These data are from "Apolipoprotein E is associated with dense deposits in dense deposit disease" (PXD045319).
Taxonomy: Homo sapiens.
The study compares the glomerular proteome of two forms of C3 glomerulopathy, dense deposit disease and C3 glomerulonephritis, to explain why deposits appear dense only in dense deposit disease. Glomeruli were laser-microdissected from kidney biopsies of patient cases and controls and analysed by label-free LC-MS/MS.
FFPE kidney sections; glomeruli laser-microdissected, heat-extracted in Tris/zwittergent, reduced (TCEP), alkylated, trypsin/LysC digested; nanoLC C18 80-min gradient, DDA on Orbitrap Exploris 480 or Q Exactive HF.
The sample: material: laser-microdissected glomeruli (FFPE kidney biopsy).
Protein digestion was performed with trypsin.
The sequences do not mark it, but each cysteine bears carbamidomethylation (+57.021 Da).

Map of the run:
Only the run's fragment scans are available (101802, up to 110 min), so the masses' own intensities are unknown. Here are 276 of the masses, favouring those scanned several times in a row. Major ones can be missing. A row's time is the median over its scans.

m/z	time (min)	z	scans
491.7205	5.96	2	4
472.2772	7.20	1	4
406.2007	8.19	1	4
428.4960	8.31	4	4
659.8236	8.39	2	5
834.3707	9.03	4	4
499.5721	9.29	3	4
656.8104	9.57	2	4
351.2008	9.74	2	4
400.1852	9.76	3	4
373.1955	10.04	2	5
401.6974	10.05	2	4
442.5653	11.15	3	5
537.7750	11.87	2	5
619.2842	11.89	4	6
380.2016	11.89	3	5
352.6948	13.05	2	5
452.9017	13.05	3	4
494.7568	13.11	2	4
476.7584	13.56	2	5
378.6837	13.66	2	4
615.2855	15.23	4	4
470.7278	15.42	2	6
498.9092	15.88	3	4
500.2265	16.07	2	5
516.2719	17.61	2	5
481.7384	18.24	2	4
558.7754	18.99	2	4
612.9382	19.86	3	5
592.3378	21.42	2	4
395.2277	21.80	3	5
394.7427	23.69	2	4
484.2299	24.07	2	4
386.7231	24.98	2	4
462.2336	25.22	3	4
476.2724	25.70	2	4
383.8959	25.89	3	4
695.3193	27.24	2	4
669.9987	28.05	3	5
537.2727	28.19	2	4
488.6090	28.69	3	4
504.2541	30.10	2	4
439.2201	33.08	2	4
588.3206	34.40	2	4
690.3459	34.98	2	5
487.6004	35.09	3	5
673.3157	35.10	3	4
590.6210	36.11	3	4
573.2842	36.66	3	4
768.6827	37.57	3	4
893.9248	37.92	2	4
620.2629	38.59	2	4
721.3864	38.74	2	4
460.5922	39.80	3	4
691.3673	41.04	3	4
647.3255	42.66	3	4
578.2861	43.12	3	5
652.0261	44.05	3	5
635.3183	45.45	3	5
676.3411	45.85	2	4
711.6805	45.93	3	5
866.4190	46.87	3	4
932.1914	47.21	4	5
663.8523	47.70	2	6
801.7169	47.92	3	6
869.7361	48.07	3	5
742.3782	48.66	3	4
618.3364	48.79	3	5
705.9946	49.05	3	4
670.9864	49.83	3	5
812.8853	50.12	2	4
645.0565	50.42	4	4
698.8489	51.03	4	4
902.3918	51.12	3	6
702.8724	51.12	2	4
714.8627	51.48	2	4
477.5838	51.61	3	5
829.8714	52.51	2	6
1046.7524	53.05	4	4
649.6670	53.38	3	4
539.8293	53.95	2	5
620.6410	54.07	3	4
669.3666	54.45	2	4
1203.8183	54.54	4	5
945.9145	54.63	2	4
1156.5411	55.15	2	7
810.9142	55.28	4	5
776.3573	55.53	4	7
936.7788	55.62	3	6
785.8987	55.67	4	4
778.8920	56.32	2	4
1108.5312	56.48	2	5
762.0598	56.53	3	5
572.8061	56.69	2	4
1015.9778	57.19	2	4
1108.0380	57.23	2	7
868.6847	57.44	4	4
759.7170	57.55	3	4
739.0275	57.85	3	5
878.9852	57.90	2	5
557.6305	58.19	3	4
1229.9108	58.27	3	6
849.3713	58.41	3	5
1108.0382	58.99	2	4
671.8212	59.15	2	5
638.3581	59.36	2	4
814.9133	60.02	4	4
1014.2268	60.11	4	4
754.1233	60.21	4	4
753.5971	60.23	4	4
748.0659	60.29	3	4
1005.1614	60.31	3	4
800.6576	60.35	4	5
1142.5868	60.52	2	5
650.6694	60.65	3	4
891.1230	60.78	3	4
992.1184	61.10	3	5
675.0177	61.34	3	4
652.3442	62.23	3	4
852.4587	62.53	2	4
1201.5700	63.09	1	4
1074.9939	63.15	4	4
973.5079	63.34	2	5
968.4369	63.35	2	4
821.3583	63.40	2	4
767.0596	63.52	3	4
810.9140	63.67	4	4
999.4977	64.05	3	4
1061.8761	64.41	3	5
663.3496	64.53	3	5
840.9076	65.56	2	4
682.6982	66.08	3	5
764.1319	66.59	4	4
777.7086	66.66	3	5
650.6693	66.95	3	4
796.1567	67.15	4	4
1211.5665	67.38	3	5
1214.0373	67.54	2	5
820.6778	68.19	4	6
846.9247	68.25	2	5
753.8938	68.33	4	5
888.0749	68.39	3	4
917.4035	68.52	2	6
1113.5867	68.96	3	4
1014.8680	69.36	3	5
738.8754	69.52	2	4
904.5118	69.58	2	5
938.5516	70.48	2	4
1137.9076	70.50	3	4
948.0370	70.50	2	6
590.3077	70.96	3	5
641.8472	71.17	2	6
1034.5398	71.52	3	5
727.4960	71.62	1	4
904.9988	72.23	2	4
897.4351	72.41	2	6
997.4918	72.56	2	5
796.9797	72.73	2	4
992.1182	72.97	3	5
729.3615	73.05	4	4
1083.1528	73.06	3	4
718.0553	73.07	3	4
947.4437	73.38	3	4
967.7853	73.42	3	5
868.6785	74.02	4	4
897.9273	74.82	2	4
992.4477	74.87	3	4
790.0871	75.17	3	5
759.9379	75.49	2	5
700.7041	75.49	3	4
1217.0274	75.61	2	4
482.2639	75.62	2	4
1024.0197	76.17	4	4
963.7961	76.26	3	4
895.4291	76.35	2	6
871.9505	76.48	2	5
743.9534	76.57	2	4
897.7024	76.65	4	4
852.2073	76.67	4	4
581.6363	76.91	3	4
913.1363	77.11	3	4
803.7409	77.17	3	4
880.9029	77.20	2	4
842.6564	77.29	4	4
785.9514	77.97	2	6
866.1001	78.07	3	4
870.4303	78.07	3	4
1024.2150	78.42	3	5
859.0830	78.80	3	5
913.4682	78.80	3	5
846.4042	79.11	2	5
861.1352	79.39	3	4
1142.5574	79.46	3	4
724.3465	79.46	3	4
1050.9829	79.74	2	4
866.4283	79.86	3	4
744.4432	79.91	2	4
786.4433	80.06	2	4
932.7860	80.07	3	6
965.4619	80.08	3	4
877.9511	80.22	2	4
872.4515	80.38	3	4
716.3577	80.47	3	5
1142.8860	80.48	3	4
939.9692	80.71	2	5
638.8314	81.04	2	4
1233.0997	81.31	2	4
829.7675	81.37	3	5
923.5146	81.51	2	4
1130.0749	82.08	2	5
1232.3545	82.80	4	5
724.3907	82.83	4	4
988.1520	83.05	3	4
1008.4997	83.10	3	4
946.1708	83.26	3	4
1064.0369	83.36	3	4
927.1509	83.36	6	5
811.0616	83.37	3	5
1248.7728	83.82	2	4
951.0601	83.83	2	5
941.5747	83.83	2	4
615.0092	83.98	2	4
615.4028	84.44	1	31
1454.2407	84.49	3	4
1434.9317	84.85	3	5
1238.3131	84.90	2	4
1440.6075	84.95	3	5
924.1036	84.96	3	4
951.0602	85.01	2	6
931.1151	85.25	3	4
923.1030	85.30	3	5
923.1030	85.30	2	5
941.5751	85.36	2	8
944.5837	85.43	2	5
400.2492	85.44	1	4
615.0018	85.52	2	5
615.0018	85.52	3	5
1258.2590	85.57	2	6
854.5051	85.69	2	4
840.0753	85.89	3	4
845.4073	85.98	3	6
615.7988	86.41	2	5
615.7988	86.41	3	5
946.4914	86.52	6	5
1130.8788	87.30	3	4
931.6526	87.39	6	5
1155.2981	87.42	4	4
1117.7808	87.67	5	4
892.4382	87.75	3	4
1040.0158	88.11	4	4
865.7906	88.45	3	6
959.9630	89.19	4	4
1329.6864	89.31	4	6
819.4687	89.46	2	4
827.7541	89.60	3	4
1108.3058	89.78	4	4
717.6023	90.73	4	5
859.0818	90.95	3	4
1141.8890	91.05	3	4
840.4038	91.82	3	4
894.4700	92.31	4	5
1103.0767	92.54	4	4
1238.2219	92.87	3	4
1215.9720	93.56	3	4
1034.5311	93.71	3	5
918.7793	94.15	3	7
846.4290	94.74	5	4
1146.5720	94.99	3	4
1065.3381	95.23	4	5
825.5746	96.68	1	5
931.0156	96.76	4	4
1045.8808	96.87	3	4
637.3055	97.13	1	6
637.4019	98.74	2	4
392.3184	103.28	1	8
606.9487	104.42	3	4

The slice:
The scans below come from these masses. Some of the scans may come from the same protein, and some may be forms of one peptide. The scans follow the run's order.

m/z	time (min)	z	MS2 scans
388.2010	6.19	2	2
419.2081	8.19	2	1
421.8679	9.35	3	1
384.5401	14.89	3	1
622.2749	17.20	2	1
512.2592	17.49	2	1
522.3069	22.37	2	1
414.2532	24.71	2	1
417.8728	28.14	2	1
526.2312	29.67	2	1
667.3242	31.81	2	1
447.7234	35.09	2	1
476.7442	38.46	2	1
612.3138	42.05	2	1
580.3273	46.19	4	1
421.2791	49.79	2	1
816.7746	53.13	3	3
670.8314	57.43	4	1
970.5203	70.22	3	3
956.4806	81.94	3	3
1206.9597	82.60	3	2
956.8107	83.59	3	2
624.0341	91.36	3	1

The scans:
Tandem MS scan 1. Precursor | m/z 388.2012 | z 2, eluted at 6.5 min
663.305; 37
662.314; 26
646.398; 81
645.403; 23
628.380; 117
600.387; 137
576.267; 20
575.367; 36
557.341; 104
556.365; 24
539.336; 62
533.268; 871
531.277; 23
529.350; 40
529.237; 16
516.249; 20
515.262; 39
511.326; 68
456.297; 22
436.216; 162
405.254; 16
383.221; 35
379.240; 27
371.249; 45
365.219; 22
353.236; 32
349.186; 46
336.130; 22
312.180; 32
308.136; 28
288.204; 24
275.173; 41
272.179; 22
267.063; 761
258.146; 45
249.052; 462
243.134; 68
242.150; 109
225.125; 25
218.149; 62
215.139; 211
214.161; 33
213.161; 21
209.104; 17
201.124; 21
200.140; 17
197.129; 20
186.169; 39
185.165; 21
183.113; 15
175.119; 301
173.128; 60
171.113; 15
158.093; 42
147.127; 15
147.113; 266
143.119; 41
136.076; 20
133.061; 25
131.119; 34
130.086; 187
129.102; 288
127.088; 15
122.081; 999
Possible identities: {"IEPSSSR": 0.95}
From: Basement membrane-specific heparan sulfate proteoglycan core protein (HSPG2, P98160)
Interpreted peaks:
m/z 158.09: y1-NH3
m/z 175.12: y1
m/z 215.14: a2
m/z 225.13: b2-H2O
m/z 243.13: b2
m/z 349.19: y3
m/z 436.22: y4
m/z 515.26: y5-H2O
m/z 516.25: y5-NH3
m/z 533.27: y5
m/z 662.31: y6

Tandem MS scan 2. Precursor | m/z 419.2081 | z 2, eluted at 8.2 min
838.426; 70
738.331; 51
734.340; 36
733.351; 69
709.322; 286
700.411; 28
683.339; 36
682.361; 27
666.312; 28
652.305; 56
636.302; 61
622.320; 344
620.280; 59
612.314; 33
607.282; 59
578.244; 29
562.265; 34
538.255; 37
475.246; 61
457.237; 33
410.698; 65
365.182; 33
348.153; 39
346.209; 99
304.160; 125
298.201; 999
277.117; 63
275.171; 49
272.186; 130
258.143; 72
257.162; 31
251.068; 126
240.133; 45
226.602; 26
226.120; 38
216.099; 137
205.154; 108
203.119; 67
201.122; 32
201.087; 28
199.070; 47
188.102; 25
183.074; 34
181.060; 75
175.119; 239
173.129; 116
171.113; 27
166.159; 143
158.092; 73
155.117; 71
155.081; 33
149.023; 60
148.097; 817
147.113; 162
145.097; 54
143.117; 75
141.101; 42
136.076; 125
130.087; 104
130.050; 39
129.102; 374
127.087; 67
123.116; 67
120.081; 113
Possible identities: {"SQFEAQK": 0.90}
From: Isocitrate dehydrogenase [NADP] cytoplasmic (IDH1, O75874)
Interpreted peaks:
m/z 120.08: imm(F)
m/z 129.10: y1-H2O
m/z 130.09: y1-NH3
m/z 147.11: y1
m/z 188.10: a2
m/z 199.07: b2-NH3
m/z 216.10: b2
m/z 257.16: y2-H2O
m/z 258.14: y2-NH3
m/z 275.17: y2
m/z 346.21: y3
m/z 348.15: FEA internal
m/z 410.70: precursor-NH3^2
m/z 457.24: y4-H2O
m/z 475.25: y4
m/z 622.32: y5
m/z 733.35: y6-NH3

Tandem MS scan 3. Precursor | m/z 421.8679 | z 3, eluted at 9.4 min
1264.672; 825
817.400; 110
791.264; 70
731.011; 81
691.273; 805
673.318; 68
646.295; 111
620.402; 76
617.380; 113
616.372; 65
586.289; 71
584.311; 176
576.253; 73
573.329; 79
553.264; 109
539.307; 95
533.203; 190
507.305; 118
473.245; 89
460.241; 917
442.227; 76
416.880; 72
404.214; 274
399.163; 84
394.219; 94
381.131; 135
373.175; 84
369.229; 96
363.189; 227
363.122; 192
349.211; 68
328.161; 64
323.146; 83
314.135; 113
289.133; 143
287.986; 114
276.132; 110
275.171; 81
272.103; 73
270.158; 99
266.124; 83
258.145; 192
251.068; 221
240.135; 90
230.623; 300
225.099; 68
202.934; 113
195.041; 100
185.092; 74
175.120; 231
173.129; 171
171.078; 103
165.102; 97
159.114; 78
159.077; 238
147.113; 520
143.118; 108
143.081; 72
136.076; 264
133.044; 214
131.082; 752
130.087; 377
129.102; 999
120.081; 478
Possible identities: {"SACKEDIPSEK": 0.99}
From: Astrocytic phosphoprotein PEA-15 (PEA15, Q15121)
Interpreted peaks:
m/z 129.10: y1-H2O
m/z 130.09: y1-NH3
m/z 131.08: a2
m/z 133.04: imm(C(cam))
m/z 147.11: y1
m/z 159.08: b2
m/z 230.62: y4^2
m/z 258.15: y2-H2O
m/z 314.14: PSE internal
m/z 363.19: y3
m/z 373.18: KED internal
m/z 442.23: y4-H2O
m/z 460.24: y4
m/z 473.25: y8^2
m/z 533.20: CKED internal
m/z 553.26: y9^2
m/z 573.33: y5
m/z 576.25: b5
m/z 691.27: b6
m/z 817.40: y7

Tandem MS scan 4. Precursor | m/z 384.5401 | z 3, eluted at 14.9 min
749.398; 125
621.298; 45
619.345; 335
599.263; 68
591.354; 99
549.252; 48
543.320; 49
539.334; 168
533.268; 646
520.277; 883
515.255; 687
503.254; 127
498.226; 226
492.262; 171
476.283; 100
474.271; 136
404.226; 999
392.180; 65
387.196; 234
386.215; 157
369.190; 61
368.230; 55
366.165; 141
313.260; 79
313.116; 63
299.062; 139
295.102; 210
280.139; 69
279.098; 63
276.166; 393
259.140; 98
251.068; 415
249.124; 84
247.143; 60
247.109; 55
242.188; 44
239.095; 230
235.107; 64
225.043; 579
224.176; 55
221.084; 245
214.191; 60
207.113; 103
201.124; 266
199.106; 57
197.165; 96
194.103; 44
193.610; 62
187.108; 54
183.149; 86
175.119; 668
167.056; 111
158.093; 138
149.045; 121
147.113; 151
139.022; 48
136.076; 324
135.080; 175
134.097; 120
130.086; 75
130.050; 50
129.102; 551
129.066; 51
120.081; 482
Possible identities: {"KIYDVEQTR": 0.99}
From: Ras GTPase-activating-like protein IQGAP2 (IQGAP2, Q13576)
Interpreted peaks:
m/z 136.08: imm(Y)
m/z 158.09: y1-NH3
m/z 175.12: y1
m/z 193.61: y3-H2O^2
m/z 194.10: y3-NH3^2
m/z 214.19: a2
m/z 224.18: b2-H2O
m/z 242.19: b2
m/z 259.14: y2-NH3
m/z 276.17: y2
m/z 279.10: YD internal
m/z 386.22: y3-H2O
m/z 387.20: y3-NH3
m/z 392.18: IYD internal
m/z 404.23: y3
m/z 503.25: b4-NH3
m/z 515.26: y4-H2O
m/z 520.28: b4
m/z 533.27: y4
m/z 591.35: a5
m/z 619.35: b5

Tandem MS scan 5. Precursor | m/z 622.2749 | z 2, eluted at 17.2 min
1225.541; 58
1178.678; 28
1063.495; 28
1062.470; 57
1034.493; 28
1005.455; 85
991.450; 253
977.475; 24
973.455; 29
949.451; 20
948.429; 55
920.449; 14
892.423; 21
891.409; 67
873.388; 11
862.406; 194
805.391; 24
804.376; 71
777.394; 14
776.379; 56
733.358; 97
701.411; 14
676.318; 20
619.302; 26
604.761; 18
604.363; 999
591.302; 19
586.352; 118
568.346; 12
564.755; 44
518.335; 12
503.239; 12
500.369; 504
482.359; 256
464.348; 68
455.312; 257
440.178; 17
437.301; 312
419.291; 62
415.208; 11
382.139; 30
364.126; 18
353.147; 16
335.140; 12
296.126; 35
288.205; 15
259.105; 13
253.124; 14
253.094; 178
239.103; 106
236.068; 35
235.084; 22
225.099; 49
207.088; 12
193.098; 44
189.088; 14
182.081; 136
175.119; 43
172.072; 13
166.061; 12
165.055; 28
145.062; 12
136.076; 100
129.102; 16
Possible identities: {"M[Oxidation]FSWLGTDDR": 0.90}
From: EH domain-containing protein 3 (EHD3, Q9NZN3)
Interpreted peaks:
m/z 175.12: y1
m/z 364.13: b3-H2O
m/z 382.14: b3
m/z 676.32: y6
m/z 862.41: y7
m/z 949.45: y8

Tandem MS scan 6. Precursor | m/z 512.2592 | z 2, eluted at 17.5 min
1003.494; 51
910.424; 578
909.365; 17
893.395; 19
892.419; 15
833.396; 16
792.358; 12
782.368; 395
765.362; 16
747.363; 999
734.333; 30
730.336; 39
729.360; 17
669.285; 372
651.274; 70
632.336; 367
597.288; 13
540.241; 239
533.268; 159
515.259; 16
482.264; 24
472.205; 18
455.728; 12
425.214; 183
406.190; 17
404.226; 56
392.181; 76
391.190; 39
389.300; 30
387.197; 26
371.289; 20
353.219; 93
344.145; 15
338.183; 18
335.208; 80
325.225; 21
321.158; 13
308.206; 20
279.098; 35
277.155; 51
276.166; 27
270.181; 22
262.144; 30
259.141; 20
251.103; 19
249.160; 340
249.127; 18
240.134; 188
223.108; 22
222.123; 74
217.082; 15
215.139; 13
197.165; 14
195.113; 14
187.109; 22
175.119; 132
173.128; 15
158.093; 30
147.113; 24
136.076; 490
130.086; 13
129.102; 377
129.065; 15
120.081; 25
Against scan 4, this peptide measures about 128.09 Da lighter. The peaks in common include that scan's y1, y2, y3 and y4. Moved by the same mass: scan 4's b4 to 392.18 (b3 here).
Possible identities: {"IYDVEQTR": 0.99}
From: Ras GTPase-activating-like protein IQGAP2 (IQGAP2, Q13576)
Interpreted peaks:
m/z 136.08: imm(Y)
m/z 158.09: y1-NH3
m/z 175.12: y1
m/z 249.16: a2
m/z 251.10: YD-CO internal
m/z 259.14: b2-H2O
m/z 276.17: y2
m/z 277.16: b2
m/z 279.10: YD internal
m/z 344.15: DVE internal
m/z 387.20: y3-NH3
m/z 392.18: b3
m/z 404.23: y3
m/z 472.21: DVEQ internal
m/z 515.26: y4-H2O
m/z 533.27: y4
m/z 632.34: y5
m/z 729.36: y6-H2O
m/z 730.34: b6-H2O
m/z 747.36: y6
m/z 892.42: y7-H2O
m/z 893.40: y7-NH3
m/z 910.42: y7

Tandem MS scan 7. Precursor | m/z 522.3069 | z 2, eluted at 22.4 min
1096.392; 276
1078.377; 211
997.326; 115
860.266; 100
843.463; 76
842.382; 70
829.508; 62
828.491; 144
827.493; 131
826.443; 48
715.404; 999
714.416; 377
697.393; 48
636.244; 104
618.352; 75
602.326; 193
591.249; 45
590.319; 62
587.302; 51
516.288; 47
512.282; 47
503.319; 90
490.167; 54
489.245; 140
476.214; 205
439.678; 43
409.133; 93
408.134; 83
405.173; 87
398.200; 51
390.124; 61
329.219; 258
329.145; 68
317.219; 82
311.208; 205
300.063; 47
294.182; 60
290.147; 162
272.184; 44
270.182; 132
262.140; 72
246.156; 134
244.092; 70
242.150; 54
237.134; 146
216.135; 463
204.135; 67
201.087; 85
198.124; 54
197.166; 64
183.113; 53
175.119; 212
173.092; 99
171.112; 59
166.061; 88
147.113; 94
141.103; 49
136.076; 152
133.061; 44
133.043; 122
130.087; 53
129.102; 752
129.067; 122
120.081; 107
Possible identities: {"SKLPN[Deamidated]SVLGK": 0.98}
From: EH domain-containing protein 3 (EHD3, Q9NZN3) (or a close relative)
Interpreted peaks:
m/z 129.10: y1-H2O
m/z 130.09: y1-NH3
m/z 147.11: y1
m/z 198.12: b2-H2O
m/z 204.14: y2
m/z 216.14: b2
m/z 270.18: VLG internal
m/z 311.21: b3-H2O
m/z 317.22: y3
m/z 329.22: b3
m/z 503.32: y5
m/z 618.35: y6
m/z 697.39: y7-H2O
m/z 715.40: y7
m/z 828.49: y8

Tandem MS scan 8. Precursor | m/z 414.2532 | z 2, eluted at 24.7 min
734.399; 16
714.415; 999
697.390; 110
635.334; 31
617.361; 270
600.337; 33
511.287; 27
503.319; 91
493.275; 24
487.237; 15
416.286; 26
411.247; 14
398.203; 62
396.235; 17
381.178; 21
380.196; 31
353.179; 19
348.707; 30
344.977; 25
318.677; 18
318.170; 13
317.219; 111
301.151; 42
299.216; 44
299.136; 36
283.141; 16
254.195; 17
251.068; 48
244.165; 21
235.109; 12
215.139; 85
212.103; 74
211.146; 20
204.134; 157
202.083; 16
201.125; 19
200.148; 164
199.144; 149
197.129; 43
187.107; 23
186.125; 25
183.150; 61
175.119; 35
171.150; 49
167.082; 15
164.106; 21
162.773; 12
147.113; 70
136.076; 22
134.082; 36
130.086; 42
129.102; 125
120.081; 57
Against scan 7, the neutral mass is about 216.11 Da lighter. Recurring here: that scan's y1, y2, y3 and y5.
Possible identities: {"LPNSVLGK": 0.99}
From: EH domain-containing protein 3 (EHD3, Q9NZN3) (or a close relative)
Interpreted peaks:
m/z 129.10: y1-H2O
m/z 130.09: y1-NH3
m/z 147.11: y1
m/z 183.15: a2
m/z 186.13: y2-H2O
m/z 187.11: y2-NH3
m/z 202.08: NS internal
m/z 204.13: y2
m/z 211.15: b2
m/z 212.10: PN internal
m/z 283.14: NSV-H2O internal
m/z 299.14: PNS internal
m/z 301.15: NSV internal
m/z 317.22: y3
m/z 348.71: y7-H2O^2
m/z 398.20: PNSV internal
m/z 416.29: y4
m/z 493.28: b5-H2O
m/z 503.32: y5
m/z 511.29: b5
m/z 600.34: y6-NH3
m/z 617.36: y6
m/z 697.39: y7-NH3
m/z 714.42: y7

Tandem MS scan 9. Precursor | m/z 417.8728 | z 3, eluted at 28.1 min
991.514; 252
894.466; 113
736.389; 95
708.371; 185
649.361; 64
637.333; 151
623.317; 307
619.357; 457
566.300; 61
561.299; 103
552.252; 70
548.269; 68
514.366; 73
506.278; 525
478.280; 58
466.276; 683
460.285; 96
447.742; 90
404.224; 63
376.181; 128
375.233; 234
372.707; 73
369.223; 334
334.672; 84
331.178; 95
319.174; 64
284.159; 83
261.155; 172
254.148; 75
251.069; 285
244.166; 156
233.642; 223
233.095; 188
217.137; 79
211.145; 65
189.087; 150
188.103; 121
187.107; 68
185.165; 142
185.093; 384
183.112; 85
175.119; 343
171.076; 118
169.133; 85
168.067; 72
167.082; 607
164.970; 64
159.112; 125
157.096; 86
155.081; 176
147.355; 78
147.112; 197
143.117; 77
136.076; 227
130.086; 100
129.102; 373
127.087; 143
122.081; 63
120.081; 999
Possible identities: {"EMPSVFGKDNK": 0.99}
From: EH domain-containing protein 3 (EHD3, Q9NZN3)
Interpreted peaks:
m/z 120.08: imm(F)
m/z 129.10: y1-H2O
m/z 130.09: y1-NH3
m/z 147.11: y1
m/z 233.10: a2
m/z 261.16: y2
m/z 284.16: PSV internal
m/z 331.18: y9^3
m/z 376.18: y3
m/z 404.22: y7^2
m/z 447.74: y8^2
m/z 561.30: y5
m/z 708.37: y6
m/z 894.47: y8
m/z 991.51: y9

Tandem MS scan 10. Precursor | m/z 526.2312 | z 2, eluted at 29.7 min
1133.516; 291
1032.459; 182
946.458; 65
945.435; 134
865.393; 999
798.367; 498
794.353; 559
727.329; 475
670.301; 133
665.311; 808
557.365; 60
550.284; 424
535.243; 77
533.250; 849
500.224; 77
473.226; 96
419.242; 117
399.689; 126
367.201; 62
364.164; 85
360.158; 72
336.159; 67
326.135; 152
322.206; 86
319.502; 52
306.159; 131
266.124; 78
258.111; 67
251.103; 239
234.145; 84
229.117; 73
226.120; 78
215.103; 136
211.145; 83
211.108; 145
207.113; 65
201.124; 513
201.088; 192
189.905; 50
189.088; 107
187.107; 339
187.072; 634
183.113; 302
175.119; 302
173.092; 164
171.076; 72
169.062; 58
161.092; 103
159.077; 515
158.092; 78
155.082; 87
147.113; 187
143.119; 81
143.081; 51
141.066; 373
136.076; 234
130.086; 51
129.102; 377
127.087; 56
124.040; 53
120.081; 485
Possible identities: {"GEAEDMLMR": 0.99}
From: 1-phosphatidylinositol 4,5-bisphosphate phosphodiesterase gamma-2 (PLCG2, P16885)
Interpreted peaks:
m/z 158.09: y1-NH3
m/z 159.08: a2
m/z 169.06: b2-H2O
m/z 173.09: EA-CO internal
m/z 175.12: y1
m/z 187.07: b2
m/z 201.09: EA internal
m/z 258.11: b3
m/z 306.16: y2
m/z 360.16: DML internal
m/z 419.24: y3
m/z 550.28: y4
m/z 665.31: y5
m/z 794.35: y6
m/z 865.39: y7

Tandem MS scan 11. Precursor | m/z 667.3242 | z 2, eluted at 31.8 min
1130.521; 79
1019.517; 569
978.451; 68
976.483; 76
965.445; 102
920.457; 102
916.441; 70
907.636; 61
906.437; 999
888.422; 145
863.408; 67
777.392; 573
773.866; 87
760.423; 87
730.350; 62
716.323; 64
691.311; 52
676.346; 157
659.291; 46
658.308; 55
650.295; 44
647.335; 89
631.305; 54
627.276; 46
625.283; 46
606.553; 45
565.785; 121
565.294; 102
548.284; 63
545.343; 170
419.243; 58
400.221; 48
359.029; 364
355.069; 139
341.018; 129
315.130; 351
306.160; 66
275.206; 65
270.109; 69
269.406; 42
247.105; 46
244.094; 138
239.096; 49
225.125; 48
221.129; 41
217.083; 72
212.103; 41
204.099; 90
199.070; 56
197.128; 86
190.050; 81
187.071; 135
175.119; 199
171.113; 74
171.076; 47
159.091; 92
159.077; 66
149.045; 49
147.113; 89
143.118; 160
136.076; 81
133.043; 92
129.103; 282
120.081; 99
Possible identities: {"ADQIETQQ[Deamidated]LMR": 0.90, "ADQIETQ[Deamidated]QLMR": 0.05}
The site of the modification is ambiguous.
From: EH domain-containing protein 3 (EHD3, Q9NZN3) (or a close relative)
Interpreted peaks (first sequence):
m/z 159.08: a2
m/z 175.12: y1
m/z 187.07: b2
m/z 244.09: DQ internal
m/z 306.16: y2
m/z 315.13: b3
m/z 419.24: y3
m/z 548.28: y4
m/z 565.29: y9-H2O^2
m/z 565.79: y9-NH3^2
m/z 658.31: b6
m/z 676.35: y5
m/z 777.39: y6
m/z 888.42: y7-H2O
m/z 906.44: y7
m/z 1019.52: y8

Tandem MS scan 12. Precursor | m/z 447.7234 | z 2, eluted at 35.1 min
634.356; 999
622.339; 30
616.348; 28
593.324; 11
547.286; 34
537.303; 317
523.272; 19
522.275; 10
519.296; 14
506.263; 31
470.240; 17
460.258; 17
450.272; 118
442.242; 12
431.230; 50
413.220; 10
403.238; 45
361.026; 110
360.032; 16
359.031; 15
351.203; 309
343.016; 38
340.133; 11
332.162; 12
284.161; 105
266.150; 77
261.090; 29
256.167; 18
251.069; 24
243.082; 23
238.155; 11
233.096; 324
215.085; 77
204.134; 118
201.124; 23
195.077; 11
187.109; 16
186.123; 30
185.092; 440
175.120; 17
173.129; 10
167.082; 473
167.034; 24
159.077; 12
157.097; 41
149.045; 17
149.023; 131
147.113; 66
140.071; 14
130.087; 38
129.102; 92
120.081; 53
Against scan 9, the neutral mass is about 357.16 Da lighter. Recurring here: scan 9's y1. Shifted by that mass: that scan's y5 to 204.13 (y2 here), y6 to 351.20 (y3 here), y8 to 537.30 (y5 here), y9 to 634.36 (y6 here).
Possible identities: {"EMPSVFGK": 0.99}
From: EH domain-containing protein 3 (EHD3, Q9NZN3) (or a close relative)
Interpreted peaks:
m/z 120.08: imm(F)
m/z 129.10: y1-H2O
m/z 130.09: y1-NH3
m/z 147.11: y1
m/z 157.10: PS-CO internal
m/z 167.08: PS-H2O internal
m/z 185.09: PS internal
m/z 186.12: y2-H2O
m/z 187.11: y2-NH3
m/z 204.13: y2
m/z 233.10: a2
m/z 243.08: b2-H2O
m/z 261.09: b2
m/z 266.15: PSV-H2O internal
m/z 284.16: PSV internal
m/z 340.13: b3-H2O
m/z 351.20: y3
m/z 431.23: PSVF internal
m/z 450.27: y4
m/z 519.30: y5-H2O
m/z 537.30: y5
m/z 616.35: y6-H2O
m/z 634.36: y6

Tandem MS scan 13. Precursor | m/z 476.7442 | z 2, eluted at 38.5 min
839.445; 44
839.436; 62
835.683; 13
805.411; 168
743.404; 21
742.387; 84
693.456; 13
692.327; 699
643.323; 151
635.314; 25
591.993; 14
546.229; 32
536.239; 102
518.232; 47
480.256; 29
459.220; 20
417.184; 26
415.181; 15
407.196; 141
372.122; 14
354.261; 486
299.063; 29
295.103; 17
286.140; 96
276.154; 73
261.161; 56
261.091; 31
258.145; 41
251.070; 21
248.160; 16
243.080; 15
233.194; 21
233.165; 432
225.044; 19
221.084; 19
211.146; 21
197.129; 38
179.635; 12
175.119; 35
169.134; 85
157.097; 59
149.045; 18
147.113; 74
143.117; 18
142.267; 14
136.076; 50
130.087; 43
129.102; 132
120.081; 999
Possible identities: {"FLGVEMEK": 0.99}
From: Ras GTPase-activating-like protein IQGAP2 (IQGAP2, Q13576)
Interpreted peaks:
m/z 120.08: imm(F)
m/z 129.10: y1-H2O
m/z 130.09: y1-NH3
m/z 147.11: y1
m/z 157.10: GV internal
m/z 233.17: a2
m/z 243.08: EM-H2O internal
m/z 258.15: y2-H2O
m/z 261.09: EM internal
m/z 261.16: b2
m/z 276.15: y2
m/z 286.14: GVE internal
m/z 407.20: y3
m/z 518.23: y4-H2O
m/z 536.24: y4
m/z 635.31: y5
m/z 692.33: y6
m/z 805.41: y7

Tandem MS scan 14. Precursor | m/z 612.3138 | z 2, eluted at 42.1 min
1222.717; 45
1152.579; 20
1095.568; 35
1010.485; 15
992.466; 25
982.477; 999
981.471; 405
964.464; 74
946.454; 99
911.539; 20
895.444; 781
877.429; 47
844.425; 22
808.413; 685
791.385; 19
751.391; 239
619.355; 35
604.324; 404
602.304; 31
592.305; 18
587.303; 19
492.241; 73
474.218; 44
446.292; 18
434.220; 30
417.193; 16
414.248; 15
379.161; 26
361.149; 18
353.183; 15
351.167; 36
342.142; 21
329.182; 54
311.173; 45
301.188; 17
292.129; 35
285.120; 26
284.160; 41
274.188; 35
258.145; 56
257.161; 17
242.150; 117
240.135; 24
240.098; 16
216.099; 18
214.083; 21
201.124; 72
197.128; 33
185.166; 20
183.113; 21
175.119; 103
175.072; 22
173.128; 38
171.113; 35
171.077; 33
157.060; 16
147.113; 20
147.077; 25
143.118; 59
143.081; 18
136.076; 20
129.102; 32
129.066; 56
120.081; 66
Possible identities: {"AGLSSGFIGCVR": 0.99}
From: Basement membrane-specific heparan sulfate proteoglycan core protein (HSPG2, P98160)
Interpreted peaks:
m/z 120.08: imm(F)
m/z 129.07: b2
m/z 143.12: GL-CO internal
m/z 147.08: SS-CO internal
m/z 157.06: SS-H2O internal
m/z 171.11: GL internal
m/z 173.13: LS-CO internal
m/z 175.07: SS internal
m/z 175.12: y1
m/z 183.11: LS-H2O internal
m/z 201.12: LS internal
m/z 240.14: GLS-H2O internal
m/z 242.15: b3
m/z 257.16: y2-NH3
m/z 258.15: GLS internal
m/z 274.19: y2
m/z 292.13: SGF internal
m/z 301.19: a4
m/z 311.17: b4-H2O
m/z 329.18: b4
m/z 379.16: SSGF internal
m/z 417.19: y3-NH3
m/z 434.22: y3
m/z 604.32: y5
m/z 751.39: y6
m/z 791.39: y7-NH3
m/z 808.41: y7
m/z 877.43: y8-H2O
m/z 895.44: y8
m/z 964.46: y9-H2O
m/z 982.48: y9
m/z 1095.57: y10
m/z 1152.58: y11

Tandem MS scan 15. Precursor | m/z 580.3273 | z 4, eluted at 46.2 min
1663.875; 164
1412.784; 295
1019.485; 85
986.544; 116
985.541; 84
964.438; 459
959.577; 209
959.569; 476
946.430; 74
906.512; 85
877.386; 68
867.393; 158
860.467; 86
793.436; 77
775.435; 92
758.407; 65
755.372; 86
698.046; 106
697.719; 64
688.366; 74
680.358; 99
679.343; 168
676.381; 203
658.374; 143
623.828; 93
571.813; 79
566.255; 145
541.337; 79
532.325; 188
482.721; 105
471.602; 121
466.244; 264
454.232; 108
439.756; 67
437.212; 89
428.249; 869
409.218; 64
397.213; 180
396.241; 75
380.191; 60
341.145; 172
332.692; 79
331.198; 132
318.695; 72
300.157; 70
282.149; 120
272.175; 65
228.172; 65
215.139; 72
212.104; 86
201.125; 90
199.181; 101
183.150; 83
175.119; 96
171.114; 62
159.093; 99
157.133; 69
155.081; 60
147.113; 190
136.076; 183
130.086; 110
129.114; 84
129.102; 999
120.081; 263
Possible identities: {"VKLEGHELPNELPAHLLPPSK": 0.99}
From: EH domain-containing protein 3 (EHD3, Q9NZN3)
Interpreted peaks:
m/z 129.10: y1-H2O
m/z 130.09: y1-NH3
m/z 147.11: y1
m/z 228.17: b2
m/z 300.16: LEG internal
m/z 331.20: y3
m/z 332.69: b6^2
m/z 341.15: PNE internal
m/z 380.19: HEL internal
m/z 396.24: y7^2
m/z 397.21: b7^2
m/z 428.25: y4
m/z 437.21: LEGH internal
m/z 454.23: ELPN internal
m/z 471.60: y13^3
m/z 532.33: PAHLL internal
m/z 541.34: y5
m/z 623.83: b11^2
m/z 658.37: y12^2
m/z 680.36: b12^2
m/z 697.72: y19^3
m/z 793.44: b7
m/z 906.51: b8
m/z 959.57: y9
m/z 985.54: b9-H2O
m/z 986.54: b9-NH3
m/z 1412.78: y13

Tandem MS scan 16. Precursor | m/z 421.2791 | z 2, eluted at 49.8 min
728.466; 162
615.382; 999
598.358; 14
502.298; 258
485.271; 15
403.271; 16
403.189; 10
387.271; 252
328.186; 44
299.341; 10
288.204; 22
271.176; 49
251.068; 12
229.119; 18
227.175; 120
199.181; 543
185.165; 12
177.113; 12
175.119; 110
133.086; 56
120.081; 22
Possible identities: {"LIIDVIR": 0.99}
From: Ras GTPase-activating-like protein IQGAP2 (IQGAP2, Q13576)
Interpreted peaks:
m/z 175.12: y1
m/z 199.18: a2
m/z 227.18: b2
m/z 229.12: ID internal
m/z 271.18: y2-NH3
m/z 288.20: y2
m/z 328.19: IDV internal
m/z 387.27: y3
m/z 485.27: y4-NH3
m/z 502.30: y4
m/z 598.36: y5-NH3
m/z 615.38: y5
m/z 728.47: y6

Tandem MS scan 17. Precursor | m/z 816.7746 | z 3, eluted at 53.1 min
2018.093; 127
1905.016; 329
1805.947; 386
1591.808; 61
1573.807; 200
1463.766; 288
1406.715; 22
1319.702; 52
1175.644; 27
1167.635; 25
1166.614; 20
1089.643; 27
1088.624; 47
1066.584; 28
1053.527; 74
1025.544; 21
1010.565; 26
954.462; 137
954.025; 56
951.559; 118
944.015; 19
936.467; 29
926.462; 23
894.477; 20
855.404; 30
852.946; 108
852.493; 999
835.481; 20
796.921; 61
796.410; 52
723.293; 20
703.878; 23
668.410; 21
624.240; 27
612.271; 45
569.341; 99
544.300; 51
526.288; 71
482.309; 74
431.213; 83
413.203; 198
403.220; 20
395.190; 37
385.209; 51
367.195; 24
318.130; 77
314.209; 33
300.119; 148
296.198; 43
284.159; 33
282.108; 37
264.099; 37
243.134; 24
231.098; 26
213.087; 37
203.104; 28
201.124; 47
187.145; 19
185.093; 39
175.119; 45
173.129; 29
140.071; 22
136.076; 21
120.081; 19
Possible identities: {"ETSLIVTIQGSGSSHVPSVSPPIR": 0.99}
From: Basement membrane-specific heparan sulfate proteoglycan core protein (HSPG2, P98160)
Interpreted peaks:
m/z 173.13: SL-CO internal
m/z 175.12: y1
m/z 185.09: PS internal
m/z 201.12: SL internal
m/z 203.10: a2
m/z 213.09: b2-H2O
m/z 231.10: b2
m/z 284.16: VPS internal
m/z 296.20: SLI-H2O internal
m/z 300.12: b3-H2O
m/z 314.21: SLI internal
m/z 318.13: b3
m/z 403.22: a4
m/z 413.20: b4-H2O
m/z 431.21: b4
m/z 482.31: y4
m/z 526.29: b5-H2O
m/z 544.30: b5
m/z 569.34: y5
m/z 668.41: y6
m/z 703.88: y14^2
m/z 796.41: y16^2
m/z 835.48: y8-NH3
m/z 852.49: y8
m/z 852.95: y17^2
m/z 894.48: y18-H2O^2
m/z 944.02: y19-H2O^2
m/z 951.56: y9
m/z 1025.54: b10-NH3
m/z 1088.62: y10
m/z 1175.64: y11
m/z 1319.70: y13
m/z 1406.72: y14
m/z 1463.77: y15
m/z 1573.81: y16-H2O
m/z 1591.81: y16
m/z 1805.95: y18
m/z 1905.02: y19
m/z 2018.09: y20

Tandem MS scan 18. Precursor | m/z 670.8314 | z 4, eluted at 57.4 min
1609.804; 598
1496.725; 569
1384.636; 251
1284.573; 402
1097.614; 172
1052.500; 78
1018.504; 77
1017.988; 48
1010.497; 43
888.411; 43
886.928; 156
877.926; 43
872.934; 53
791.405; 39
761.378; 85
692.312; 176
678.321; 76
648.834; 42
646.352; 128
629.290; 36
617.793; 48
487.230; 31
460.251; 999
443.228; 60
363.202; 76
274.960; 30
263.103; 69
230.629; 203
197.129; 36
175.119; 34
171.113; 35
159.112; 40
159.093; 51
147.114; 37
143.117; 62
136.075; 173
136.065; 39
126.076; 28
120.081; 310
Possible identities: {"YVSHFETEGPHVLLYFDSVPTSR": 0.99}
From: Complement C4-B (C4B, P0C0L5) (or a close relative)
Interpreted peaks:
m/z 120.08: imm(F)
m/z 136.08: imm(Y)
m/z 175.12: y1
m/z 197.13: VP internal
m/z 230.63: y4^2
m/z 263.10: FD internal
m/z 363.20: y3
m/z 443.23: y4-NH3
m/z 460.25: y4
m/z 487.23: b4
m/z 646.35: y6
m/z 692.31: b12^2
m/z 761.38: y7
m/z 877.93: b15-H2O^2
m/z 886.93: b15^2
m/z 1017.99: b17^2
m/z 1052.50: b18-H2O^2
m/z 1284.57: b11
m/z 1496.73: b13
m/z 1609.80: b14

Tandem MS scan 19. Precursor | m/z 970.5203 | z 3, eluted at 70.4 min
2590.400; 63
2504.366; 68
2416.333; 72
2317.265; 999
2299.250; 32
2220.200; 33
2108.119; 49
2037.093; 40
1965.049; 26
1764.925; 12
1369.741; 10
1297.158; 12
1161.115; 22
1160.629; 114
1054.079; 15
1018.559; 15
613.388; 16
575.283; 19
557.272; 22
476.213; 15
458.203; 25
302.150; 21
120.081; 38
Possible identities: {"ATFSSVPLAASISAVSLEVAQPGPSNRPR": 0.90}
From: Basement membrane-specific heparan sulfate proteoglycan core protein (HSPG2, P98160)
Interpreted peaks:
m/z 120.08: imm(F)
m/z 302.15: b3-H2O
m/z 476.21: b5-H2O
m/z 575.28: b6-H2O
m/z 1018.56: y20^2
m/z 1054.08: y21^2
m/z 1160.63: y11-H2O
m/z 1764.93: y17
m/z 1965.05: y19
m/z 2220.20: y22
m/z 2299.25: y23-H2O
m/z 2317.27: y23
m/z 2416.33: y24
m/z 2590.40: y26

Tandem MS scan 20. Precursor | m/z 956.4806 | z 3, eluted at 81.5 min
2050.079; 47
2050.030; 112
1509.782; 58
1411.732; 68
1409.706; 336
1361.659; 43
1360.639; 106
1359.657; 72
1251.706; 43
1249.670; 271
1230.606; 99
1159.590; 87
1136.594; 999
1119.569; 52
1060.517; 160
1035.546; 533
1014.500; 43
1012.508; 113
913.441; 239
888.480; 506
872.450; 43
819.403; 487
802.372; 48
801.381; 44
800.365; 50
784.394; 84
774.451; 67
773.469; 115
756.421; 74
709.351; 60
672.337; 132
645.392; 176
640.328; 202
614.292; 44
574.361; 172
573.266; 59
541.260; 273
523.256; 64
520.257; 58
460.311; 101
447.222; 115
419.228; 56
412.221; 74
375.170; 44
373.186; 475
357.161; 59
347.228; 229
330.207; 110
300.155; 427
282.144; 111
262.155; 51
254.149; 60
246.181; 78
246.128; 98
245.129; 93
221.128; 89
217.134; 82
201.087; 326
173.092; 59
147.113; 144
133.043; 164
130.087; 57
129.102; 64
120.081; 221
Possible identities: {"EAVFPFQPGSVAEVCITFDQANLTVK": 0.98}
From: Galectin-1 (LGALS1, P09382)
Interpreted peaks:
m/z 120.08: imm(F)
m/z 129.10: y1-H2O
m/z 130.09: y1-NH3
m/z 133.04: imm(C(cam))
m/z 147.11: y1
m/z 173.09: a2
m/z 201.09: b2
m/z 217.13: FP-CO internal
m/z 245.13: FP internal
m/z 246.18: y2
m/z 282.14: b3-H2O
m/z 300.16: b3
m/z 347.23: y3
m/z 357.16: CIT-H2O internal
m/z 373.19: PFQ internal
m/z 375.17: CIT internal
m/z 412.22: PGSVA internal
m/z 419.23: a4
m/z 447.22: b4
m/z 460.31: y4
m/z 520.26: FPFQ internal
m/z 541.26: PGSVAE internal
m/z 574.36: y5
m/z 614.29: PFQPGS internal
m/z 645.39: y6
m/z 756.42: y7-NH3
m/z 802.37: b7-NH3
m/z 819.40: b7
m/z 888.48: y8
m/z 1035.55: y9
m/z 1060.52: b10
m/z 1119.57: y10-NH3
m/z 1136.59: y10
m/z 1230.61: b12
m/z 1249.67: y11
m/z 1359.66: b13
m/z 1409.71: y12

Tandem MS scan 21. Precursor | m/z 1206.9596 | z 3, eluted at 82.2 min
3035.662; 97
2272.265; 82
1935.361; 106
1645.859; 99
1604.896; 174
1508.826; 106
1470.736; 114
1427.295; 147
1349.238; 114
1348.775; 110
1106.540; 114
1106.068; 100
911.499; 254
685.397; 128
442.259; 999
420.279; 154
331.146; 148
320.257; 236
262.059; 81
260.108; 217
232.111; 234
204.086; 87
Possible identities: {"CVASNAYGVAQSVVN[Deamidated]LSVHGPPTVSVLPEGPVWVK": 0.40, "CVASNAYGVAQ[Deamidated]SVVNLSVHGPPTVSVLPEGPVWVK": 0.15}
The site of the modification is ambiguous.
From: Basement membrane-specific heparan sulfate proteoglycan core protein (HSPG2, P98160), if the peptide is right
Interpreted peaks (first sequence):
m/z 232.11: a2
m/z 260.11: b2
m/z 331.15: b3
m/z 685.40: y6
m/z 911.50: y8
m/z 1349.24: y26^2
m/z 1427.30: y28^2
m/z 1508.83: y29^2
m/z 1604.90: y15

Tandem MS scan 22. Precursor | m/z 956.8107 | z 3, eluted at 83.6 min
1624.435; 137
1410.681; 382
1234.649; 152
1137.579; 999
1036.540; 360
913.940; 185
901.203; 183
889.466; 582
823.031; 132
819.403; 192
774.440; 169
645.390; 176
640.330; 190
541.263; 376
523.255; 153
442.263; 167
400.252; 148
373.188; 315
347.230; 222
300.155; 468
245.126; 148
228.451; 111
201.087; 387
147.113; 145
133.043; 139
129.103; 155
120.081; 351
Compared with scan 20, the neutral mass is about 0.99 Da heavier. Recurring here: that scan's b2, b3, b7, y1, y3 and y6. Shifted by that mass: that scan's y8 to 889.47, y9 to 1036.54, y10 to 1137.58, y12 to 1410.68.
Possible identities: {"EAVFPFQPGSVAEVCITFDQ[Deamidated]ANLTVK": 0.80, "EAVFPFQPGSVAEVCITFDQAN[Deamidated]LTVK": 0.05}
The site of the modification is ambiguous.
From: Galectin-1 (LGALS1, P09382)
Interpreted peaks (first sequence):
m/z 120.08: imm(F)
m/z 129.10: y1-H2O
m/z 133.04: imm(C(cam))
m/z 147.11: y1
m/z 201.09: b2
m/z 300.16: b3
m/z 347.23: y3
m/z 373.19: PFQ internal
m/z 541.26: PGSVAE internal
m/z 645.39: y6
m/z 774.44: y7
m/z 819.40: b7
m/z 889.47: y8
m/z 1036.54: y9
m/z 1137.58: y10
m/z 1410.68: y12

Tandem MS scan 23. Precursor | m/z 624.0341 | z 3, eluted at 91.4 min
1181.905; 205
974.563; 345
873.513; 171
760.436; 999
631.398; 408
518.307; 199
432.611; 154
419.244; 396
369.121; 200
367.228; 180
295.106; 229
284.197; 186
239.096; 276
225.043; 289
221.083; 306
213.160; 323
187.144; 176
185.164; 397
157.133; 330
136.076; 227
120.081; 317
Possible identities: {"VLTMAPGLITLEIVPFR": 0.90}
From: Bifunctional 3'-phosphoadenosine 5'-phosphosulfate synthase 1 (PAPSS1, O43252)
Interpreted peaks:
m/z 120.08: imm(F)
m/z 185.16: a2
m/z 213.16: b2
m/z 284.20: GLI internal
m/z 419.24: y3
m/z 518.31: y4
m/z 631.40: y5
m/z 760.44: y6
m/z 873.51: y7
m/z 974.56: y8

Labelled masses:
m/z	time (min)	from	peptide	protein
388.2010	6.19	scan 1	IEPSSSR	HSPG2
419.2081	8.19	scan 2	SQFEAQK	IDH1
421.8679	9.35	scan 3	SACKEDIPSEK	PEA15
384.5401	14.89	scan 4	KIYDVEQTR	IQGAP2
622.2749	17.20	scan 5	M[Oxidation]FSWLGTDDR	EHD3
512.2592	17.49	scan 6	IYDVEQTR	IQGAP2
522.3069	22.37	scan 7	SKLPN[Deamidated]SVLGK	EHD3 (or a close relative)
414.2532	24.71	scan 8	LPNSVLGK	EHD3 (or a close relative)
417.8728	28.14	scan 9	EMPSVFGKDNK	EHD3
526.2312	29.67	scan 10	GEAEDMLMR	PLCG2
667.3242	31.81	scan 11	ADQIETQQ[Deamidated]LMR (site uncertain)	EHD3 (or a close relative)
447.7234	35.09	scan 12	EMPSVFGK	EHD3 (or a close relative)
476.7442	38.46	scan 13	FLGVEMEK	IQGAP2
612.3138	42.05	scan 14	AGLSSGFIGCVR	HSPG2
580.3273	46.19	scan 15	VKLEGHELPNELPAHLLPPSK	EHD3
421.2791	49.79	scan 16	LIIDVIR	IQGAP2
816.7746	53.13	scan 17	ETSLIVTIQGSGSSHVPSVSPPIR	HSPG2
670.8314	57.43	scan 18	YVSHFETEGPHVLLYFDSVPTSR	C4B (or a close relative)
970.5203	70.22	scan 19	ATFSSVPLAASISAVSLEVAQPGPSNRPR	HSPG2
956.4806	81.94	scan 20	EAVFPFQPGSVAEVCITFDQANLTVK	LGALS1
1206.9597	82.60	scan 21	CVASNAYGVAQSVVN[Deamidated]LSVHGPPTVSVLPEGPVWVK (only a guess)	HSPG2, if the peptide is right
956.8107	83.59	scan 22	EAVFPFQPGSVAEVCITFDQ[Deamidated]ANLTVK (site uncertain)	LGALS1
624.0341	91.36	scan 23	VLTMAPGLITLEIVPFR	PAPSS1

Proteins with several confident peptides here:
- Scans 1, 14, 17 and 19: 4 peptides of Basement membrane-specific heparan sulfate proteoglycan core protein (HSPG2, P98160). These scans cover residues 1495-1523, 2610-2633, 2831-2837 and 3810-3821 of its 4391 residues. Scan 21 may belong here too.
- Scans 4, 6, 13 and 16: 4 peptides of Ras GTPase-activating-like protein IQGAP2 (IQGAP2, Q13576). These scans cover residues 91-99, 1306-1312 and 1525-1532 of its 1575 residues.
- Scans 5, 7, 8, 9, 11, 12 and 15: 7 peptides of EH domain-containing protein 3 (EHD3, Q9NZN3). These scans cover residues 1-10, 221-231, 317-327, 474-483 and 510-530 of its 535 residues. 4 of the peptides could also come from a close relative.